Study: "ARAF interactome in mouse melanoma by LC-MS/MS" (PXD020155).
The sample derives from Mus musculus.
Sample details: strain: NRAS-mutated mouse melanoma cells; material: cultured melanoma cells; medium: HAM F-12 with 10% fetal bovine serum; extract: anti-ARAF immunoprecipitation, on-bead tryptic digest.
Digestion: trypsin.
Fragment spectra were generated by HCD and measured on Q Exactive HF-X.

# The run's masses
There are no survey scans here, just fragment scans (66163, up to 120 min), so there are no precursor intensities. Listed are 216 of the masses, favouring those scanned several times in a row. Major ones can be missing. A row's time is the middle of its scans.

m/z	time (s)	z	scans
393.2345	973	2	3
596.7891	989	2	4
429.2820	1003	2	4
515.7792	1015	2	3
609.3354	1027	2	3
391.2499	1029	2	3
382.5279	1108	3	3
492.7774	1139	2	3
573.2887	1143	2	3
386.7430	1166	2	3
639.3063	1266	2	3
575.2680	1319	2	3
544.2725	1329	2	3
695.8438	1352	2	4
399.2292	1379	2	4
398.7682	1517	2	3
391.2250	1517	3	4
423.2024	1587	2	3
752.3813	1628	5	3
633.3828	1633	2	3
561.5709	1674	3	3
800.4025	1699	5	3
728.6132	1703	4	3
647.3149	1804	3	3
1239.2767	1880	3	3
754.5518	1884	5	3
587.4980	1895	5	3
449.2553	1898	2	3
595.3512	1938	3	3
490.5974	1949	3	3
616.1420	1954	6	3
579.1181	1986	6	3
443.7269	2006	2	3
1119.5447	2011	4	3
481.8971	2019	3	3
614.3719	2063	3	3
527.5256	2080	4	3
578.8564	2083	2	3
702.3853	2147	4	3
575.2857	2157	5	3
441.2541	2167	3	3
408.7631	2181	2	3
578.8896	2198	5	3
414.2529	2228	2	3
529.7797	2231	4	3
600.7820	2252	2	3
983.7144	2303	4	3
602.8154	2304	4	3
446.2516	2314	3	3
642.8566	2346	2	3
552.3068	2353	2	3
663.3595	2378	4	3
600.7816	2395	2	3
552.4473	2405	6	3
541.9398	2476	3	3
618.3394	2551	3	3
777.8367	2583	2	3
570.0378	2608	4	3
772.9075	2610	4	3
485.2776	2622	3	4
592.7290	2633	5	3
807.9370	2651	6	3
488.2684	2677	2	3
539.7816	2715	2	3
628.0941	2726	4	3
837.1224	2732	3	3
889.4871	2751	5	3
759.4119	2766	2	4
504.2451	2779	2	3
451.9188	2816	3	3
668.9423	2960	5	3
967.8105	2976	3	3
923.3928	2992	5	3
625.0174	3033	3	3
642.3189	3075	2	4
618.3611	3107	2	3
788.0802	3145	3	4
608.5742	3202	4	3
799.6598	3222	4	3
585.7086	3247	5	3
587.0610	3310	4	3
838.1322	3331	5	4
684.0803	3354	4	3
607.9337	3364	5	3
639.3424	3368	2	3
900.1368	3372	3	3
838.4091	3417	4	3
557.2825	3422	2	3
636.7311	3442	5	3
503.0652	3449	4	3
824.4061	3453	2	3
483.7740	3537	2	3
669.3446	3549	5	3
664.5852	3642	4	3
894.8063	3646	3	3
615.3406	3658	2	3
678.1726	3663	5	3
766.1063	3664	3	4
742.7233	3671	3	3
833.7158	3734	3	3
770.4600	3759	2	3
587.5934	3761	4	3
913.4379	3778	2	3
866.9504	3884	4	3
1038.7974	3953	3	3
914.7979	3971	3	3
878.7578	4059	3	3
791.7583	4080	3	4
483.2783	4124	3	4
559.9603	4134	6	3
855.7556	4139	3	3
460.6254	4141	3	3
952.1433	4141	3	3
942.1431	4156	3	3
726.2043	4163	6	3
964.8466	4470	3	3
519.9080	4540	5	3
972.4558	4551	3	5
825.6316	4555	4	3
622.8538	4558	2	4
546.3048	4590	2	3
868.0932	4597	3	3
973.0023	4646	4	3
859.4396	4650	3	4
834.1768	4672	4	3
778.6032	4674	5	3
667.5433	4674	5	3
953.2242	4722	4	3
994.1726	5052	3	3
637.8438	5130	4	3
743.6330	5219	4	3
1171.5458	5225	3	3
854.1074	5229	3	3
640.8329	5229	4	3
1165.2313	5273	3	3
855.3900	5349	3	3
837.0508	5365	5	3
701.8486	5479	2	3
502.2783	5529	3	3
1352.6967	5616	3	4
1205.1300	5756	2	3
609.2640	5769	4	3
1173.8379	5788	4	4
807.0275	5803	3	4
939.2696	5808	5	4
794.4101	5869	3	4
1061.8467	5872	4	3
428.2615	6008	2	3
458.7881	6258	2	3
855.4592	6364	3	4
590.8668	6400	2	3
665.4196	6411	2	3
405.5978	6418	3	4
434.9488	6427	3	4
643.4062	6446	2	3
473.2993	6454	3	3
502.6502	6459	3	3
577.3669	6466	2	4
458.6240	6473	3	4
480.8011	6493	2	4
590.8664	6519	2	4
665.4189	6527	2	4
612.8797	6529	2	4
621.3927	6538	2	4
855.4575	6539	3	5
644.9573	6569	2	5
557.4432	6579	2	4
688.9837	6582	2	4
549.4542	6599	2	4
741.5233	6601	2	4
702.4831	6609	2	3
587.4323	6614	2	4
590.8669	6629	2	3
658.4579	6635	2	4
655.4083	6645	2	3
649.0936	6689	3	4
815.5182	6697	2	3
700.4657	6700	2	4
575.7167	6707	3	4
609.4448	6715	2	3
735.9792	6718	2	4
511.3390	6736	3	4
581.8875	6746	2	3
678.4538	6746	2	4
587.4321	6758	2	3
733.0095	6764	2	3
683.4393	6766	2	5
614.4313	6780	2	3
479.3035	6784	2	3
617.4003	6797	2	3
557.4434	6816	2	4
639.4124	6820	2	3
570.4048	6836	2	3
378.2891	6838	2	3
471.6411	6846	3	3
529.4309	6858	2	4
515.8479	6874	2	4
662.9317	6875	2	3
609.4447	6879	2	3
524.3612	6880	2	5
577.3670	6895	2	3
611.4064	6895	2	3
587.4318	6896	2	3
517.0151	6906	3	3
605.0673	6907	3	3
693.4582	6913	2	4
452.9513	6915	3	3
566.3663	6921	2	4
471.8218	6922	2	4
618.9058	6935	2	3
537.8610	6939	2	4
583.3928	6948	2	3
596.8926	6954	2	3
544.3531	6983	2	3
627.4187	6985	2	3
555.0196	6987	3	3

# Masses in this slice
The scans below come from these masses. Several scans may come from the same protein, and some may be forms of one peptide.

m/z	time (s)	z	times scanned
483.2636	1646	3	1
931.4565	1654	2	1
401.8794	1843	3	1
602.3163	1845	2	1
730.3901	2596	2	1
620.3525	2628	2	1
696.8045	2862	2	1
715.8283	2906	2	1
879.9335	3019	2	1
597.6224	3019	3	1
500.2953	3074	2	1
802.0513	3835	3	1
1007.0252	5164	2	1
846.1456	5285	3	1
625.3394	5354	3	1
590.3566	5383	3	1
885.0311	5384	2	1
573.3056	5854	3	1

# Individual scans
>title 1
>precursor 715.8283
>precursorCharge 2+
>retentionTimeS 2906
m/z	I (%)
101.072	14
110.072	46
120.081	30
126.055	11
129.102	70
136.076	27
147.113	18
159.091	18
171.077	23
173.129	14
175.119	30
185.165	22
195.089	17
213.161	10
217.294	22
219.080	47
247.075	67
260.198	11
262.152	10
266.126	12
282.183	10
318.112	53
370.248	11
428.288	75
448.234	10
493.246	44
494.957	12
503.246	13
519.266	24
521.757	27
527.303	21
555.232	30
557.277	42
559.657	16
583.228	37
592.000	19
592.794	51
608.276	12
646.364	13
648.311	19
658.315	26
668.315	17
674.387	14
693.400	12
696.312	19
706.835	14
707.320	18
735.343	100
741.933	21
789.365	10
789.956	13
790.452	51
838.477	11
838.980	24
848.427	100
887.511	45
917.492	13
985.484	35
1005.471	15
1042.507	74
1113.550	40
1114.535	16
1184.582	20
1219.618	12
Best match: DMAAGHLSEAWSR - 0.99
Fragment assignments: 175.119 [y1+] | 262.152 [y2+] | 448.234 [y3+] | 519.266 [y4+] | 648.311 [y5+] | 735.343 [y6+] | 848.427 [y7+] | 985.484 [y8+] | 493.246 [y8++] | 1042.507 [y9+] | 521.757 [y9++] | 1113.550 [y10+] | 557.277 [y10++] | 1184.582 [y11+] | 592.794 [y11++] | 658.315 [y12++] | 247.075 [b2+] | 318.112 [b3+] | 583.228 [b6+] | 696.312 [b7+] | 219.080 [a2+] | 555.232 [a6+] | 668.315 [a7+] | 707.320 [precursor-NH3++] | 195.089 [GH internal] | 266.126 [AGH internal] | 110.072 [imm. H] | 159.091 [imm. W]

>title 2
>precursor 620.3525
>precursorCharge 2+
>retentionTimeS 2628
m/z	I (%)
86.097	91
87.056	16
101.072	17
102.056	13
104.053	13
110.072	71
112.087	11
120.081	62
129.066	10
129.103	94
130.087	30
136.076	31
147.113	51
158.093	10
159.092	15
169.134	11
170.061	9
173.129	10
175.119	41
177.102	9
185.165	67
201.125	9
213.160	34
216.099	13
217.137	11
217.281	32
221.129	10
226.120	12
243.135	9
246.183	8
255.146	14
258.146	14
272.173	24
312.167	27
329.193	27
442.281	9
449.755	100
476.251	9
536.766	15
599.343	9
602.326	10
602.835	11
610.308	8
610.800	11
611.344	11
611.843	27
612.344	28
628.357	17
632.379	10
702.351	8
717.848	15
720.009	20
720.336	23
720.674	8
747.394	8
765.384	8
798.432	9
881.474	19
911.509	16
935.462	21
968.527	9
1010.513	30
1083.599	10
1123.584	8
Best match: VLENRWLGPR - 0.99
Fragment assignments: 175.119 [y1+] | 272.173 [y2+] | 329.193 [y3+] | 442.281 [y4+] | 628.357 [y5+] | 449.755 [y7++] | 213.160 [b2+] | 612.344 [b5+] | 798.432 [b6+] | 911.509 [b7+] | 968.527 [b8+] | 158.093 [y1-NH3+] | 255.146 [y2-NH3+] | 312.167 [y3-NH3+] | 881.474 [y7-NH3+] | 1010.513 [y8-NH3+] | 476.251 [b8-NH3++] | 185.165 [a2+] | 611.344 [precursor-H2O++] | 611.843 [precursor-NH3++] | 243.135 [LE internal] | 86.097 [imm. L/I] | 87.056 [imm. N] | 102.056 [imm. E] | 112.087 [imm. R-NH3] | 159.092 [imm. W]

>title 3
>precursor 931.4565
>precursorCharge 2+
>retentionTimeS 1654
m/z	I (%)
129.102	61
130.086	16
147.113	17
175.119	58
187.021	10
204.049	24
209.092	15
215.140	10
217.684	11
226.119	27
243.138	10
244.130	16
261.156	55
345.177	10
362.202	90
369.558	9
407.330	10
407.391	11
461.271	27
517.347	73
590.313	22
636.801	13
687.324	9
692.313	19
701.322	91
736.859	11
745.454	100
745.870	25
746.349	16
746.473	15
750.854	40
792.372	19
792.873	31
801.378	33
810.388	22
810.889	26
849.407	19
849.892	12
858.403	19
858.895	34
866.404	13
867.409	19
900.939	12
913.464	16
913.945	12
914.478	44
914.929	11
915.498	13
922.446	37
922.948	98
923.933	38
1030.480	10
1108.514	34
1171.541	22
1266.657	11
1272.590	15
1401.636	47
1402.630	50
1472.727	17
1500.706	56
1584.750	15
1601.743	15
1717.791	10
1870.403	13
Best match: LEESHNRFSATEVTNK - 0.99
Fragment assignments: 147.113 [y1+] | 261.156 [y2+] | 362.202 [y3+] | 461.271 [y4+] | 590.313 [y5+] | 1266.657 [y11+] | 745.870 [y13++] | 810.388 [y14++] | 243.138 [b2+] | 866.404 [b7+] | 1171.541 [b10+] | 1272.590 [b11+] | 636.801 [b11++] | 1401.636 [b12+] | 701.322 [b12++] | 1500.706 [b13+] | 750.854 [b13++] | 1601.743 [b14+] | 801.378 [b14++] | 858.403 [b15++] | 129.102 [y1-H2O+] | 130.086 [y1-NH3+] | 244.130 [y2-NH3+] | 345.177 [y3-NH3+] | 1472.727 [y13-H2O+] | 736.859 [y13-H2O++] | 792.372 [b14-H2O++] | 792.873 [b14-NH3++] | 849.407 [b15-H2O++] | 849.892 [b15-NH3++] | 215.140 [a2+] | 922.446 [precursor-H2O++] | 922.948 [precursor-NH3++] | 810.889 [y14++ iso1] | 1402.630 [b12+ iso1]

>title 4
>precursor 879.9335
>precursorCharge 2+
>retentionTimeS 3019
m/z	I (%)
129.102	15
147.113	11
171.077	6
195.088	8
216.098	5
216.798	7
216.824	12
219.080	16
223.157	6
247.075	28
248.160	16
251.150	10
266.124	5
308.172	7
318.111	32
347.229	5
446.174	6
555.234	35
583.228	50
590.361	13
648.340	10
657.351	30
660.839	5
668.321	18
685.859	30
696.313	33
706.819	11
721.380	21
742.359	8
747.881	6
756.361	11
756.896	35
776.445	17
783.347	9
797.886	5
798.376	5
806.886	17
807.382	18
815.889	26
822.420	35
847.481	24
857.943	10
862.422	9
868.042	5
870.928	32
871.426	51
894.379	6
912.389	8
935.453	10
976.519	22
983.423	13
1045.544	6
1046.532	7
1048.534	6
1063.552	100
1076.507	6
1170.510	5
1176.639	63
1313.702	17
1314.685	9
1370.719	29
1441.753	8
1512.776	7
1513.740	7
Compared with scan 1, the neutral mass is about 328.21 Da heavier. Recurring here: scan 1's b2+, b3+, b6+ and b7+. Moved by the same mass: scan 1's y2+ to 590.361 (y5+ here), y3+ to 776.445 (y6+ here), y4+ to 847.481 (y7+ here), y5+ to 976.519 (y8+ here), y6+ to 1063.552 (y9+ here).
Best match: DMAAGHLSEAWSRVTK - 0.99
Fragment assignments: 147.113 [y1+] | 248.160 [y2+] | 347.229 [y3+] | 590.361 [y5+] | 776.445 [y6+] | 847.481 [y7+] | 976.519 [y8+] | 1063.552 [y9+] | 1176.639 [y10+] | 1313.702 [y11+] | 657.351 [y11++] | 1370.719 [y12+] | 685.859 [y12++] | 1441.753 [y13+] | 721.380 [y13++] | 1512.776 [y14+] | 756.896 [y14++] | 822.420 [y15++] | 247.075 [b2+] | 318.111 [b3+] | 446.174 [b5+] | 583.228 [b6+] | 696.313 [b7+] | 783.347 [b8+] | 912.389 [b9+] | 983.423 [b10+] | 706.819 [b13++] | 756.361 [b14++] | 806.886 [b15++] | 129.102 [y1-H2O+] | 1045.544 [y9-H2O+] | 1046.532 [y9-NH3+] | 648.340 [y11-H2O++] | 894.379 [b9-H2O+] | 219.080 [a2+] | 555.234 [a6+] | 668.321 [a7+] | 870.928 [precursor-H2O++] | 871.426 [precursor-NH3++] | 195.088 [GH internal] | 223.157 [HL-CO internal] | 251.150 [HL internal] | 266.124 [AGH internal] | 308.172 [GHL internal] | 807.382 [b15++ iso1]

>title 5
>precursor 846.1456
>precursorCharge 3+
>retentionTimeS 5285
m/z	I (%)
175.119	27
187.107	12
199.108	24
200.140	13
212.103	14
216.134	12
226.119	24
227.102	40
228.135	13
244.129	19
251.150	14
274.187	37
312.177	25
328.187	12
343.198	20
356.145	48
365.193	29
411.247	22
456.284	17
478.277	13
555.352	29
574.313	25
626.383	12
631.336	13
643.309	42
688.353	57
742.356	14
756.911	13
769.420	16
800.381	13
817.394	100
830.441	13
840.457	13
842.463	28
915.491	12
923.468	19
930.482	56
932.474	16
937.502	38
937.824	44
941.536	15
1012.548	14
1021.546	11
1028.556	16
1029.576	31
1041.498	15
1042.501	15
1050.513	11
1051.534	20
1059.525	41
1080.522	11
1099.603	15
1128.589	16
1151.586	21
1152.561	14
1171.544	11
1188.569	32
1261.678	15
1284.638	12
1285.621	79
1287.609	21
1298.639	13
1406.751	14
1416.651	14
Best match: INHIVLKDLLDPIKELYEDVR as its M+1 isotope - 0.80; alternatively anything else - 0.20
Fragment assignments: 175.119 [y1+] | 274.187 [y2+] | 1051.534 [y8+] | 1261.678 [y10+] | 631.336 [y10++] | 1029.576 [y17++] | 228.135 [b2+] | 365.193 [b3+] | 478.277 [b4+] | 200.140 [a2+]

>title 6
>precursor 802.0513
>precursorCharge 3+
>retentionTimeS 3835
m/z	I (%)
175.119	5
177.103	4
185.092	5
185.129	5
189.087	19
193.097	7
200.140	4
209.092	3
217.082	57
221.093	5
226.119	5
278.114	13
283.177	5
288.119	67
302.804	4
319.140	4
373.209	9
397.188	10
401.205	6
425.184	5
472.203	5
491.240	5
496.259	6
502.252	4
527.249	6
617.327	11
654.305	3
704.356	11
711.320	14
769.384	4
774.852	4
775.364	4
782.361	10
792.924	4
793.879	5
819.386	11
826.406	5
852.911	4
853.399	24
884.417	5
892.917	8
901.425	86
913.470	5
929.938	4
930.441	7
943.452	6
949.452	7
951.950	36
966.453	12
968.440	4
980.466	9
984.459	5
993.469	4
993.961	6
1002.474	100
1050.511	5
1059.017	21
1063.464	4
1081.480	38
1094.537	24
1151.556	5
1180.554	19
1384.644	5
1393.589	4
Best match: SEAITTPGVRFYNDAAGYAMNR - 0.99
Fragment assignments: 175.119 [y1+] | 491.240 [y4+] | 654.305 [y5+] | 711.320 [y6+] | 782.361 [y7+] | 853.399 [y8+] | 774.852 [y13++] | 901.425 [y16++] | 951.950 [y17++] | 1002.474 [y18++] | 1059.017 [y19++] | 1094.537 [y20++] | 217.082 [b2+] | 288.119 [b3+] | 401.205 [b4+] | 502.252 [b5+] | 319.140 [y5-NH3++] | 892.917 [y16-NH3++] | 993.469 [y18-H2O++] | 993.961 [y18-NH3++] | 1050.511 [y19-NH3++] | 984.459 [b19-NH3++] | 189.087 [a2+] | 373.209 [a4+] | 185.129 [AI internal]
Probably co-isolated: GYGFVDFDSPSSAQK (2+), giving 221.093 [b2+] | 278.114 [b3+] | 425.184 [b4+] | 617.327 [y6+] | 704.356 [y7+] | 819.386 [y8+] | 966.453 [y9+] | 1081.480 [y10+] | 1180.554 [y11+] | 1384.644 [y13+]

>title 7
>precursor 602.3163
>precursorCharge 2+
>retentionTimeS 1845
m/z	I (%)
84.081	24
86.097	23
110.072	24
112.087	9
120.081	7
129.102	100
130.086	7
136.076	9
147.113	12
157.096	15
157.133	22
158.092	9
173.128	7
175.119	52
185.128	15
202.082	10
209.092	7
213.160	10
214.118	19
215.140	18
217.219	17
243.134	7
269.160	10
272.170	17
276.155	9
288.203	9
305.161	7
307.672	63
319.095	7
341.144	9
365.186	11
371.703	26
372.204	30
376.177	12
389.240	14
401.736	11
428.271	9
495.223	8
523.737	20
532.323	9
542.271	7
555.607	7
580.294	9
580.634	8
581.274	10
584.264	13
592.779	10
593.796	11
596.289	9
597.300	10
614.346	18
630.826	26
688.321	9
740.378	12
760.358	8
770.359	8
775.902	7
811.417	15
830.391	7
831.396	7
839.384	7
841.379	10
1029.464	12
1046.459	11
Best match: SNAERNPLFR - 0.90
Fragment assignments: 175.119 [y1+] | 532.323 [y4+] | 401.736 [y6++] | 202.082 [b2+] | 158.092 [y1-NH3+] | 305.161 [y2-NH3+] | 376.177 [b7-H2O++] | 593.796 [precursor-NH3++] | 86.097 [imm. L/I] | 112.087 [imm. R-NH3] | 120.081 [imm. F]

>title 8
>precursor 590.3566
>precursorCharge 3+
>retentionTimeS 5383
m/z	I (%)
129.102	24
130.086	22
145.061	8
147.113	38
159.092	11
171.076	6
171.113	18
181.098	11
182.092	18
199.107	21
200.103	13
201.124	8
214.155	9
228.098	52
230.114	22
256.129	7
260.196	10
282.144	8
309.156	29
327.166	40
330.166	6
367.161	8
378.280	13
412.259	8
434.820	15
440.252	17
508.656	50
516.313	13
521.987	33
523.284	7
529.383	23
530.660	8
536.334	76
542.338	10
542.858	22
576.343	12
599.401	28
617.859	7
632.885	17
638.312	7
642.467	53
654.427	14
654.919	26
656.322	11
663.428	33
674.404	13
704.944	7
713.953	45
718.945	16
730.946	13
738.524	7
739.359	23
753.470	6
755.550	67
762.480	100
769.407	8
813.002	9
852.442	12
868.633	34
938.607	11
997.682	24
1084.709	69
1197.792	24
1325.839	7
Best match: GSTPTQISEIIIRLIK - 0.99
Fragment assignments: 147.113 [y1+] | 260.196 [y2+] | 529.383 [y4+] | 642.467 [y5+] | 755.550 [y6+] | 378.280 [y6++] | 868.633 [y7+] | 434.820 [y7++] | 997.682 [y8+] | 1084.709 [y9+] | 542.858 [y9++] | 1197.792 [y10+] | 599.401 [y10++] | 1325.839 [y11+] | 663.428 [y11++] | 713.953 [y12++] | 762.480 [y13++] | 508.656 [y13+++] | 813.002 [y14++] | 542.338 [y14+++] | 145.061 [b2+] | 129.102 [y1-H2O+] | 130.086 [y1-NH3+] | 738.524 [y6-NH3+] | 654.427 [y11-H2O++] | 654.919 [y11-NH3++] | 704.944 [y12-H2O++] | 753.470 [y13-H2O++] | 228.098 [b3-H2O+] | 171.113 [TP-CO internal] | 181.098 [TP-H2O internal] | 199.107 [TP internal] | 201.124 [IS internal] | 230.114 [TQ internal] | 309.156 [PTQ-H2O internal] | 327.166 [PTQ internal] | 330.166 [ISE internal] | 440.252 [PTQI internal] | 656.322 [PTQISE internal]

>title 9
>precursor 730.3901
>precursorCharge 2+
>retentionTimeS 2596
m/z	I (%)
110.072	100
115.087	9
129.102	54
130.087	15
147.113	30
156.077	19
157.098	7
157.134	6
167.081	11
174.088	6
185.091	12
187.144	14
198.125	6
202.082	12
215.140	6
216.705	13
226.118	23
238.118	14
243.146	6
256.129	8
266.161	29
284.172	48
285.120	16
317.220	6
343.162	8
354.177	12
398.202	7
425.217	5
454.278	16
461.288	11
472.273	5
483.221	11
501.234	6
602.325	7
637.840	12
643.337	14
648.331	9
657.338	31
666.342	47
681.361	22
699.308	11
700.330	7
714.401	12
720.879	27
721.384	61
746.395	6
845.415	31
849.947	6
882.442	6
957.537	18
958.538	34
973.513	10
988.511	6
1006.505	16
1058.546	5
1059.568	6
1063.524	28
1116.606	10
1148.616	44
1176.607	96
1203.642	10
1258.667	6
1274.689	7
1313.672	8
Best match: ALMRLEYEGLHK - 0.99
Fragment assignments: 147.113 [y1+] | 284.172 [y2+] | 454.278 [y4+] | 988.511 [y8+] | 472.273 [b4+] | 714.401 [b6+] | 1006.505 [b8+] | 1063.524 [b9+] | 1176.607 [b10+] | 1313.672 [b11+] | 657.338 [b11++] | 129.102 [y1-H2O+] | 130.087 [y1-NH3+] | 266.161 [y2-H2O+] | 648.331 [b11-H2O++] | 157.134 [a2+] | 1148.616 [a10+] | 721.384 [precursor-H2O++] | 110.072 [imm. H]

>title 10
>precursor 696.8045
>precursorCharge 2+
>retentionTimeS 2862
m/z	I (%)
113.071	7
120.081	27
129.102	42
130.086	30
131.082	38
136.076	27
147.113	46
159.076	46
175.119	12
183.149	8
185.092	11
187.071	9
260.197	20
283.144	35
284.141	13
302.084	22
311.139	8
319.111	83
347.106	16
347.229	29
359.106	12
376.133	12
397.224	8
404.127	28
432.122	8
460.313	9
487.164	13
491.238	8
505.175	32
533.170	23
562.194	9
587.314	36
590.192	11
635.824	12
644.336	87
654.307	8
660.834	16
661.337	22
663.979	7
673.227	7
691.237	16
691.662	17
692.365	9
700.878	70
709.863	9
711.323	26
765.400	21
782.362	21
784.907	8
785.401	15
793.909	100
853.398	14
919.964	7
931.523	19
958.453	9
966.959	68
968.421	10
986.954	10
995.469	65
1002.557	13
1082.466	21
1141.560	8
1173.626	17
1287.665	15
Relative to scan 6, the neutral mass is about 1011.54 Da lighter. The peaks in common include that scan's y1+, y4+, y5+, y6+, y7+ and y8+.
Best match: FYNDAAGYAMNR - 0.90
Fragment assignments: 175.119 [y1+] | 491.238 [y4+] | 654.307 [y5+] | 711.323 [y6+] | 782.362 [y7+] | 853.398 [y8+] | 968.421 [y9+] | 1082.466 [y10+] | 311.139 [b2+] | 283.144 [a2+] | 120.081 [imm. F] | 136.076 [imm. Y]

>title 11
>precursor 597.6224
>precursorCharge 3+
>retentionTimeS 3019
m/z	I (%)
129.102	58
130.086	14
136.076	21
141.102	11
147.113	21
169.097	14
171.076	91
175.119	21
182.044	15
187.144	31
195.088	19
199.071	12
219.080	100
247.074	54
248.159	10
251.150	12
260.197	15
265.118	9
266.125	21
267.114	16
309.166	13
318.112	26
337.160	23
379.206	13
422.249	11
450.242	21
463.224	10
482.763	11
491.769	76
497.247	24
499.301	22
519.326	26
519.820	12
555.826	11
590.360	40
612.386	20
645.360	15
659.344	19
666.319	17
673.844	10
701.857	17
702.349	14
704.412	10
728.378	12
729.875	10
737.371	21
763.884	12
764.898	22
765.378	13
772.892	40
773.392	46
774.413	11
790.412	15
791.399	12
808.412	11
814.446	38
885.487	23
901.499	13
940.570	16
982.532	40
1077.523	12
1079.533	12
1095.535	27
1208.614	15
Against scan 4, this peptide measures about 31.99 Da heavier. Shared peaks include scan 4's b2+, b3+, y1+, y2+ and y5+. Moved by the same mass, divided by the ion's charge: scan 4's y9+ to 1095.535, y10+ to 1208.614, y12++ to 701.857, y13++ to 737.371, y14++ to 772.892.
Best match: DMAAGHLSEAW[+31.9898]SRVTK - 0.90
Fragment assignments: 147.113 [y1+] | 248.159 [y2+] | 590.360 [y5+] | 1095.535 [y9+] | 1208.614 [y10+] | 701.857 [y12++] | 737.371 [y13++] | 772.892 [y14++] | 247.074 [b2+] | 318.112 [b3+] | 129.102 [y1-H2O+] | 130.086 [y1-NH3+] | 790.412 [y6-H2O+] | 791.399 [y6-NH3+] | 1077.523 [y9-H2O+] | 728.378 [y13-H2O++] | 763.884 [y14-H2O++] | 219.080 [a2+] | 266.125 [AGH internal] | 337.160 [AAGH internal] | 379.206 [AGHL internal] | 773.392 [y14++ iso1]

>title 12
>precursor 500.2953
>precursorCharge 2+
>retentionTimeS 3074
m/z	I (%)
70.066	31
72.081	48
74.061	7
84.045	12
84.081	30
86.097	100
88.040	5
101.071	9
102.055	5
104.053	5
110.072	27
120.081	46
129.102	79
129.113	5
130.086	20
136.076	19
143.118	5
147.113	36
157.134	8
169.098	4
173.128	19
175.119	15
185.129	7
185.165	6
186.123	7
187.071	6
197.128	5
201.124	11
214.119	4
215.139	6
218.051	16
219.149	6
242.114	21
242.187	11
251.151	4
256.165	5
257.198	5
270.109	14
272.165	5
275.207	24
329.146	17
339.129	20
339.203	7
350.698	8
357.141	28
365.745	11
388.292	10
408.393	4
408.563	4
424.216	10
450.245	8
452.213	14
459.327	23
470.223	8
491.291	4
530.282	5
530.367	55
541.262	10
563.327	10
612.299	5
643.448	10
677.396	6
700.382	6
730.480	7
Best match: DGPVATALKK - 0.90; alternatively DGPVTAALKK - 0.05
These differ by one swap of neighbours.
Fragment assignments (first sequence): 147.113 [y1+] | 275.207 [y2+] | 388.292 [y3+] | 459.327 [y4+] | 730.480 [y7+] | 365.745 [y7++] | 270.109 [b3+] | 541.262 [b6+] | 612.299 [b7+] | 129.102 [y1-H2O+] | 130.086 [y1-NH3+] | 257.198 [y2-H2O+] | 88.040 [a1+] | 242.114 [a3+] | 491.291 [precursor-H2O++] | 70.066 [imm. P] | 72.081 [imm. V] | 74.061 [imm. T] | 84.081 [imm. K-NH3] | 86.097 [imm. L/I]

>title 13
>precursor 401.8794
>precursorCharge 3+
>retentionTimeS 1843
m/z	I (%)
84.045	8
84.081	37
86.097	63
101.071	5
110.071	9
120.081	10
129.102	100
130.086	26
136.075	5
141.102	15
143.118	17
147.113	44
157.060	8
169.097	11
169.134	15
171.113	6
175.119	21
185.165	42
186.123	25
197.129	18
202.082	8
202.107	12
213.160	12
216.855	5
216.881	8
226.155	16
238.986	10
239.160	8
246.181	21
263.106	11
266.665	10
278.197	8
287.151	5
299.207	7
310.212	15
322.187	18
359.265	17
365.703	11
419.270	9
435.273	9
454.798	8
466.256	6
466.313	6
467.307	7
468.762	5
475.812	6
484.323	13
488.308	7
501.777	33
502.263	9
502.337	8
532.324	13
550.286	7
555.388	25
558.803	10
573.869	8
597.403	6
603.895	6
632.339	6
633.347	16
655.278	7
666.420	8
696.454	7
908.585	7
The same neutral mass as scan 7, in a different charge state and at about the same time. The peaks in common include that scan's b2+, y1+ and y4+.
Best match: SNAERNPLFR - 0.99
Fragment assignments: 175.119 [y1+] | 322.187 [y2+] | 435.273 [y3+] | 532.324 [y4+] | 266.665 [y4++] | 466.256 [y7++] | 501.777 [y8++] | 558.803 [y9++] | 202.082 [b2+] | 550.286 [y9-NH3++] | 655.278 [b6-NH3+] | 84.045 [imm. E-H2O] | 86.097 [imm. L/I] | 120.081 [imm. F]

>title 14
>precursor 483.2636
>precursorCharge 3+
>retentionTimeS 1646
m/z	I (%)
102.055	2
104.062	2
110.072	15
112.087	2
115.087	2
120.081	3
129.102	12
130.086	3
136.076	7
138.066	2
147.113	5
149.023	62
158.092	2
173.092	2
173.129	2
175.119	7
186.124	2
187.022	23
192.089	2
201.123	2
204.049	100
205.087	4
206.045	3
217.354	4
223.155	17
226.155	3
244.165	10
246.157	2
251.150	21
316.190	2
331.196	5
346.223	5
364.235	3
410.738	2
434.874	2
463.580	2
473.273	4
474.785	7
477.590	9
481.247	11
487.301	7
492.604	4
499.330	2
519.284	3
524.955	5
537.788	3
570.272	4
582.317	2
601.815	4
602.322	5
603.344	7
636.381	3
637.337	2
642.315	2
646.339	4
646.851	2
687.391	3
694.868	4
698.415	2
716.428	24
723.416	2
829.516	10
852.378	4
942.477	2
Best match: RQIRYEDLQAR - 0.90
Fragment assignments: 175.119 [y1+] | 246.157 [y2+] | 487.301 [y4+] | 602.322 [y5+] | 582.317 [y9++] | 646.339 [y10++] | 481.247 [b7++] | 537.788 [b8++] | 601.815 [b9++] | 637.337 [b10++] | 158.092 [y1-NH3+] | 477.590 [precursor-NH3+++] | 102.055 [imm. E] | 112.087 [imm. R-NH3] | 136.076 [imm. Y]

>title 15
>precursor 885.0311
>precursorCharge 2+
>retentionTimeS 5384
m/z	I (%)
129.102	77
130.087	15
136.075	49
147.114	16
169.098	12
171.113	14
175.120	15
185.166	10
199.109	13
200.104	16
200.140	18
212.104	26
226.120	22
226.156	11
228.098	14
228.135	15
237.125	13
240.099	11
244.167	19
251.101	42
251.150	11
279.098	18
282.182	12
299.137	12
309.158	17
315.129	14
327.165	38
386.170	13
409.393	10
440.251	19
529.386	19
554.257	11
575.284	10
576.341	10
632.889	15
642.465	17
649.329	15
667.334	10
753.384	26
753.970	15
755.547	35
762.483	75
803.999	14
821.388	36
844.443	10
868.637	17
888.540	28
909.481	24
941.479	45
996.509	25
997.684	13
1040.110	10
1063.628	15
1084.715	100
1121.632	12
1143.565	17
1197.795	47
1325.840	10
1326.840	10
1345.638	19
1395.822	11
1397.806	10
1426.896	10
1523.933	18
The same neutral mass as scan 8, at another charge and at about the same time. Recurring here: that scan's y5+, y6+, y7+, y8+, y9+, y10+, y11+ and y13++.
Best match: GSTPTQISEIIIRLIK - 0.99
Fragment assignments: 147.114 [y1+] | 529.386 [y4+] | 642.465 [y5+] | 755.547 [y6+] | 868.637 [y7+] | 997.684 [y8+] | 1084.715 [y9+] | 1197.795 [y10+] | 1325.840 [y11+] | 1426.896 [y12+] | 1523.933 [y13+] | 762.483 [y13++] | 129.102 [y1-H2O+] | 130.087 [y1-NH3+] | 753.970 [y13-NH3++] | 803.999 [y14-H2O++] | 228.098 [b3-H2O+] | 554.257 [b6-H2O+] | 667.334 [b7-H2O+] | 996.509 [b10-H2O+] | 309.158 [PTQ-H2O internal] | 327.165 [PTQ internal] | 440.251 [PTQI internal] | 1326.840 [y11+ iso1]

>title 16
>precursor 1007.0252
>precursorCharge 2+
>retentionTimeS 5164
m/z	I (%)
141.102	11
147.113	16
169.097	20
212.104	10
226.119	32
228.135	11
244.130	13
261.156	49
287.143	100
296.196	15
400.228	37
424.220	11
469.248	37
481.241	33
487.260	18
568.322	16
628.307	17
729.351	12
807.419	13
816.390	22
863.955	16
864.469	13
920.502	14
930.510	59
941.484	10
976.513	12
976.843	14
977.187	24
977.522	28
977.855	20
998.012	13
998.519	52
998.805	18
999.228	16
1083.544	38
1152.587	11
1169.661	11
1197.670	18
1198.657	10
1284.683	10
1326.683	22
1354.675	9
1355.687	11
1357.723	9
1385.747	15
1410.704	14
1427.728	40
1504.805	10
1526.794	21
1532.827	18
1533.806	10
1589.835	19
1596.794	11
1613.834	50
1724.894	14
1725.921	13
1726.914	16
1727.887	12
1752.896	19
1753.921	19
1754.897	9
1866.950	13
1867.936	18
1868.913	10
Best match: [+42.0106]-MLLSVTSRPGISTFGYNK - 0.99
Fragment assignments: 147.113 [y1+] | 261.156 [y2+] | 424.220 [y3+] | 481.241 [y4+] | 628.307 [y5+] | 729.351 [y6+] | 816.390 [y7+] | 1083.544 [y10+] | 1326.683 [y12+] | 1427.728 [y13+] | 1526.794 [y14+] | 1613.834 [y15+] | 807.419 [y15++] | 1726.914 [y16+] | 863.955 [y16++] | 920.502 [y17++] | 287.143 [b2+] | 400.228 [b3+] | 487.260 [b4+] | 930.510 [b8+] | 1197.670 [b11+] | 1284.683 [b12+] | 1385.747 [b13+] | 1532.827 [b14+] | 1589.835 [b15+] | 1752.896 [b16+] | 1866.950 [b17+] | 244.130 [y2-NH3+] | 1410.704 [y13-NH3+] | 1596.794 [y15-NH3+] | 469.248 [b4-H2O+] | 568.322 [b5-H2O+] | 998.012 [precursor-H2O++] | 998.519 [precursor-NH3++]

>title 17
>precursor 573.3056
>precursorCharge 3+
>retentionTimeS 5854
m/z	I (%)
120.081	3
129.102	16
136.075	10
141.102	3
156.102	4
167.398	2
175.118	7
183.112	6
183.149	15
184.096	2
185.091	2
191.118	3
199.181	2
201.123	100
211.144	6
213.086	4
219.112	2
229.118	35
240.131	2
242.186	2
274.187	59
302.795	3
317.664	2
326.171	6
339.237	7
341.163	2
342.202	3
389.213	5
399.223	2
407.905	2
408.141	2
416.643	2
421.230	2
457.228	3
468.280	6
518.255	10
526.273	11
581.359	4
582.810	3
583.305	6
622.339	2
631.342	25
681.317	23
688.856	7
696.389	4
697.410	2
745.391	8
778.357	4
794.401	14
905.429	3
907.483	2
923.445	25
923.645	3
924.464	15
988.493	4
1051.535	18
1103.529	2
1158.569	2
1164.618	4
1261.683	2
Best match: DLLDPIKELYEDVR - 0.99
Fragment assignments: 175.118 [y1+] | 274.187 [y2+] | 389.213 [y3+] | 518.255 [y4+] | 681.317 [y5+] | 341.163 [y5++] | 794.401 [y6+] | 923.445 [y7+] | 1051.535 [y8+] | 526.273 [y8++] | 1164.618 [y9+] | 582.810 [y9++] | 1261.683 [y10+] | 631.342 [y10++] | 688.856 [y11++] | 745.391 [y12++] | 229.118 [b2+] | 342.202 [b3+] | 457.228 [b4+] | 905.429 [y7-H2O+] | 622.339 [y10-H2O++] | 907.483 [b8-NH3+] | 201.123 [a2+] | 183.149 [PI-CO internal] | 185.091 [DP-CO internal] | 211.144 [PI internal] | 213.086 [DP internal] | 242.186 [IK internal] | 326.171 [LDP internal] | 339.237 [PIK internal] | 408.141 [YED internal] | 468.280 [PIKE internal] | 136.075 [imm. Y]

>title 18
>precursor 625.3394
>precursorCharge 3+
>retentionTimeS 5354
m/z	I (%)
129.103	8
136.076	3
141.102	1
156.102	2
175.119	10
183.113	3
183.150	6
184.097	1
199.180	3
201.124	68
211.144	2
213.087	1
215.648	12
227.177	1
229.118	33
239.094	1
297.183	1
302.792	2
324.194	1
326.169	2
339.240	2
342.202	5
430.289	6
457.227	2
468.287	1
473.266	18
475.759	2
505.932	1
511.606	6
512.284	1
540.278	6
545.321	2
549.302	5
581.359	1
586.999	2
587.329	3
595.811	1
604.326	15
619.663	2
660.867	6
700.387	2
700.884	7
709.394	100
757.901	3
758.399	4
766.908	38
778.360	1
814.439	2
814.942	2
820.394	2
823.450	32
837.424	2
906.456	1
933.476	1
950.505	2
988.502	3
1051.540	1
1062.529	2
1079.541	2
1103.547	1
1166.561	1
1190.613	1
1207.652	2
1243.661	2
Against scan 17, this peptide measures about 156.10 Da heavier. Shared peaks include scan 17's b2+, b3+, b4+ and y1+. Moved by the same mass: scan 17's y2+ to 430.289 (y3+ here), y3+ to 545.321 (y4+ here), y5+ to 837.424 (y6+ here), y6+ to 950.505 (y7+ here), y7+ to 1079.541 (y8+ here).
Best match: DLLDPIKELYEDVRR - 0.99
Fragment assignments: 175.119 [y1+] | 430.289 [y3+] | 215.648 [y3++] | 545.321 [y4+] | 837.424 [y6+] | 950.505 [y7+] | 475.759 [y7++] | 1079.541 [y8+] | 540.278 [y8++] | 1207.652 [y9+] | 604.326 [y9++] | 660.867 [y10++] | 709.394 [y11++] | 766.908 [y12++] | 511.606 [y12+++] | 823.450 [y13++] | 549.302 [y13+++] | 586.999 [y14+++] | 229.118 [b2+] | 342.202 [b3+] | 457.227 [b4+] | 820.394 [y6-NH3+] | 933.476 [y7-NH3+] | 1062.529 [y8-NH3+] | 1190.613 [y9-NH3+] | 595.811 [y9-NH3++] | 700.387 [y11-H2O++] | 700.884 [y11-NH3++] | 757.901 [y12-H2O++] | 758.399 [y12-NH3++] | 814.439 [y13-H2O++] | 814.942 [y13-NH3++] | 324.194 [b3-H2O+] | 201.124 [a2+] | 619.663 [precursor-NH3+++] | 183.150 [PI-CO internal] | 199.180 [LL-CO internal] | 211.144 [PI internal] | 213.087 [DP internal] | 227.177 [LL internal] | 326.169 [LDP internal] | 339.240 [PIK internal] | 136.076 [imm. Y] | 587.329 [y14+++ iso1]

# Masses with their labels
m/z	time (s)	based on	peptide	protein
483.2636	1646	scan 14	RQIRYEDLQAR	Trim12c
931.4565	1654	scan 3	LEESHNRFSATEVTNK	Ccar2
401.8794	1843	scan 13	SNAERNPLFR	Trim12c
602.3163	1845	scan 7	SNAERNPLFR	Trim12c
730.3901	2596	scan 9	ALMRLEYEGLHK	Mycbp2
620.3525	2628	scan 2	VLENRWLGPR	Mycbp2
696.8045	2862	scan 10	FYNDAAGYAMNR	Mycbp2
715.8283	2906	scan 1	DMAAGHLSEAWSR	Mycbp2
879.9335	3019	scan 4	DMAAGHLSEAWSRVTK	Mycbp2
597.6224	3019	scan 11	DMAAGHLSEAW[+31.9898]SRVTK	Mycbp2
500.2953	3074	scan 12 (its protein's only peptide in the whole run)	DGPVATALKK	Hdac4 (rests on one peptide)
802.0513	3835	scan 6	SEAITTPGVRFYNDAAGYAMNR	Mycbp2
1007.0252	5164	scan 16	[+42.0106]-MLLSVTSRPGISTFGYNK	Rbms2
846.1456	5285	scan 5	INHIVLKDLLDPIKELYEDVR as its M+1 isotope (uncertain)	Mycbp2, if the peptide is right
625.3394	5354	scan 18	DLLDPIKELYEDVRR	Mycbp2
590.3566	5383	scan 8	GSTPTQISEIIIRLIK	Mycbp2
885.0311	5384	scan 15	GSTPTQISEIIIRLIK	Mycbp2
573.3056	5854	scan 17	DLLDPIKELYEDVR	Mycbp2

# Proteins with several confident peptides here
- Scans 1, 2, 4, 6, 8, 9, 10, 11, 15, 17 and 18: 9 peptides of E3 ubiquitin-protein ligase MYCBP2 (Mycbp2, Q7TPH6). These scans cover residues 4236-4267, 4529-4538, 4560-4574 and 4576-4609 of its 4749 residues. Scan 5 may belong here too.
- Scans 7, 13 and 14: 2 peptides of Tripartite motif-containing 12C (Trim12c, D3Z3L3). These scans cover residues 318-328 and 381-390 of its 497 residues.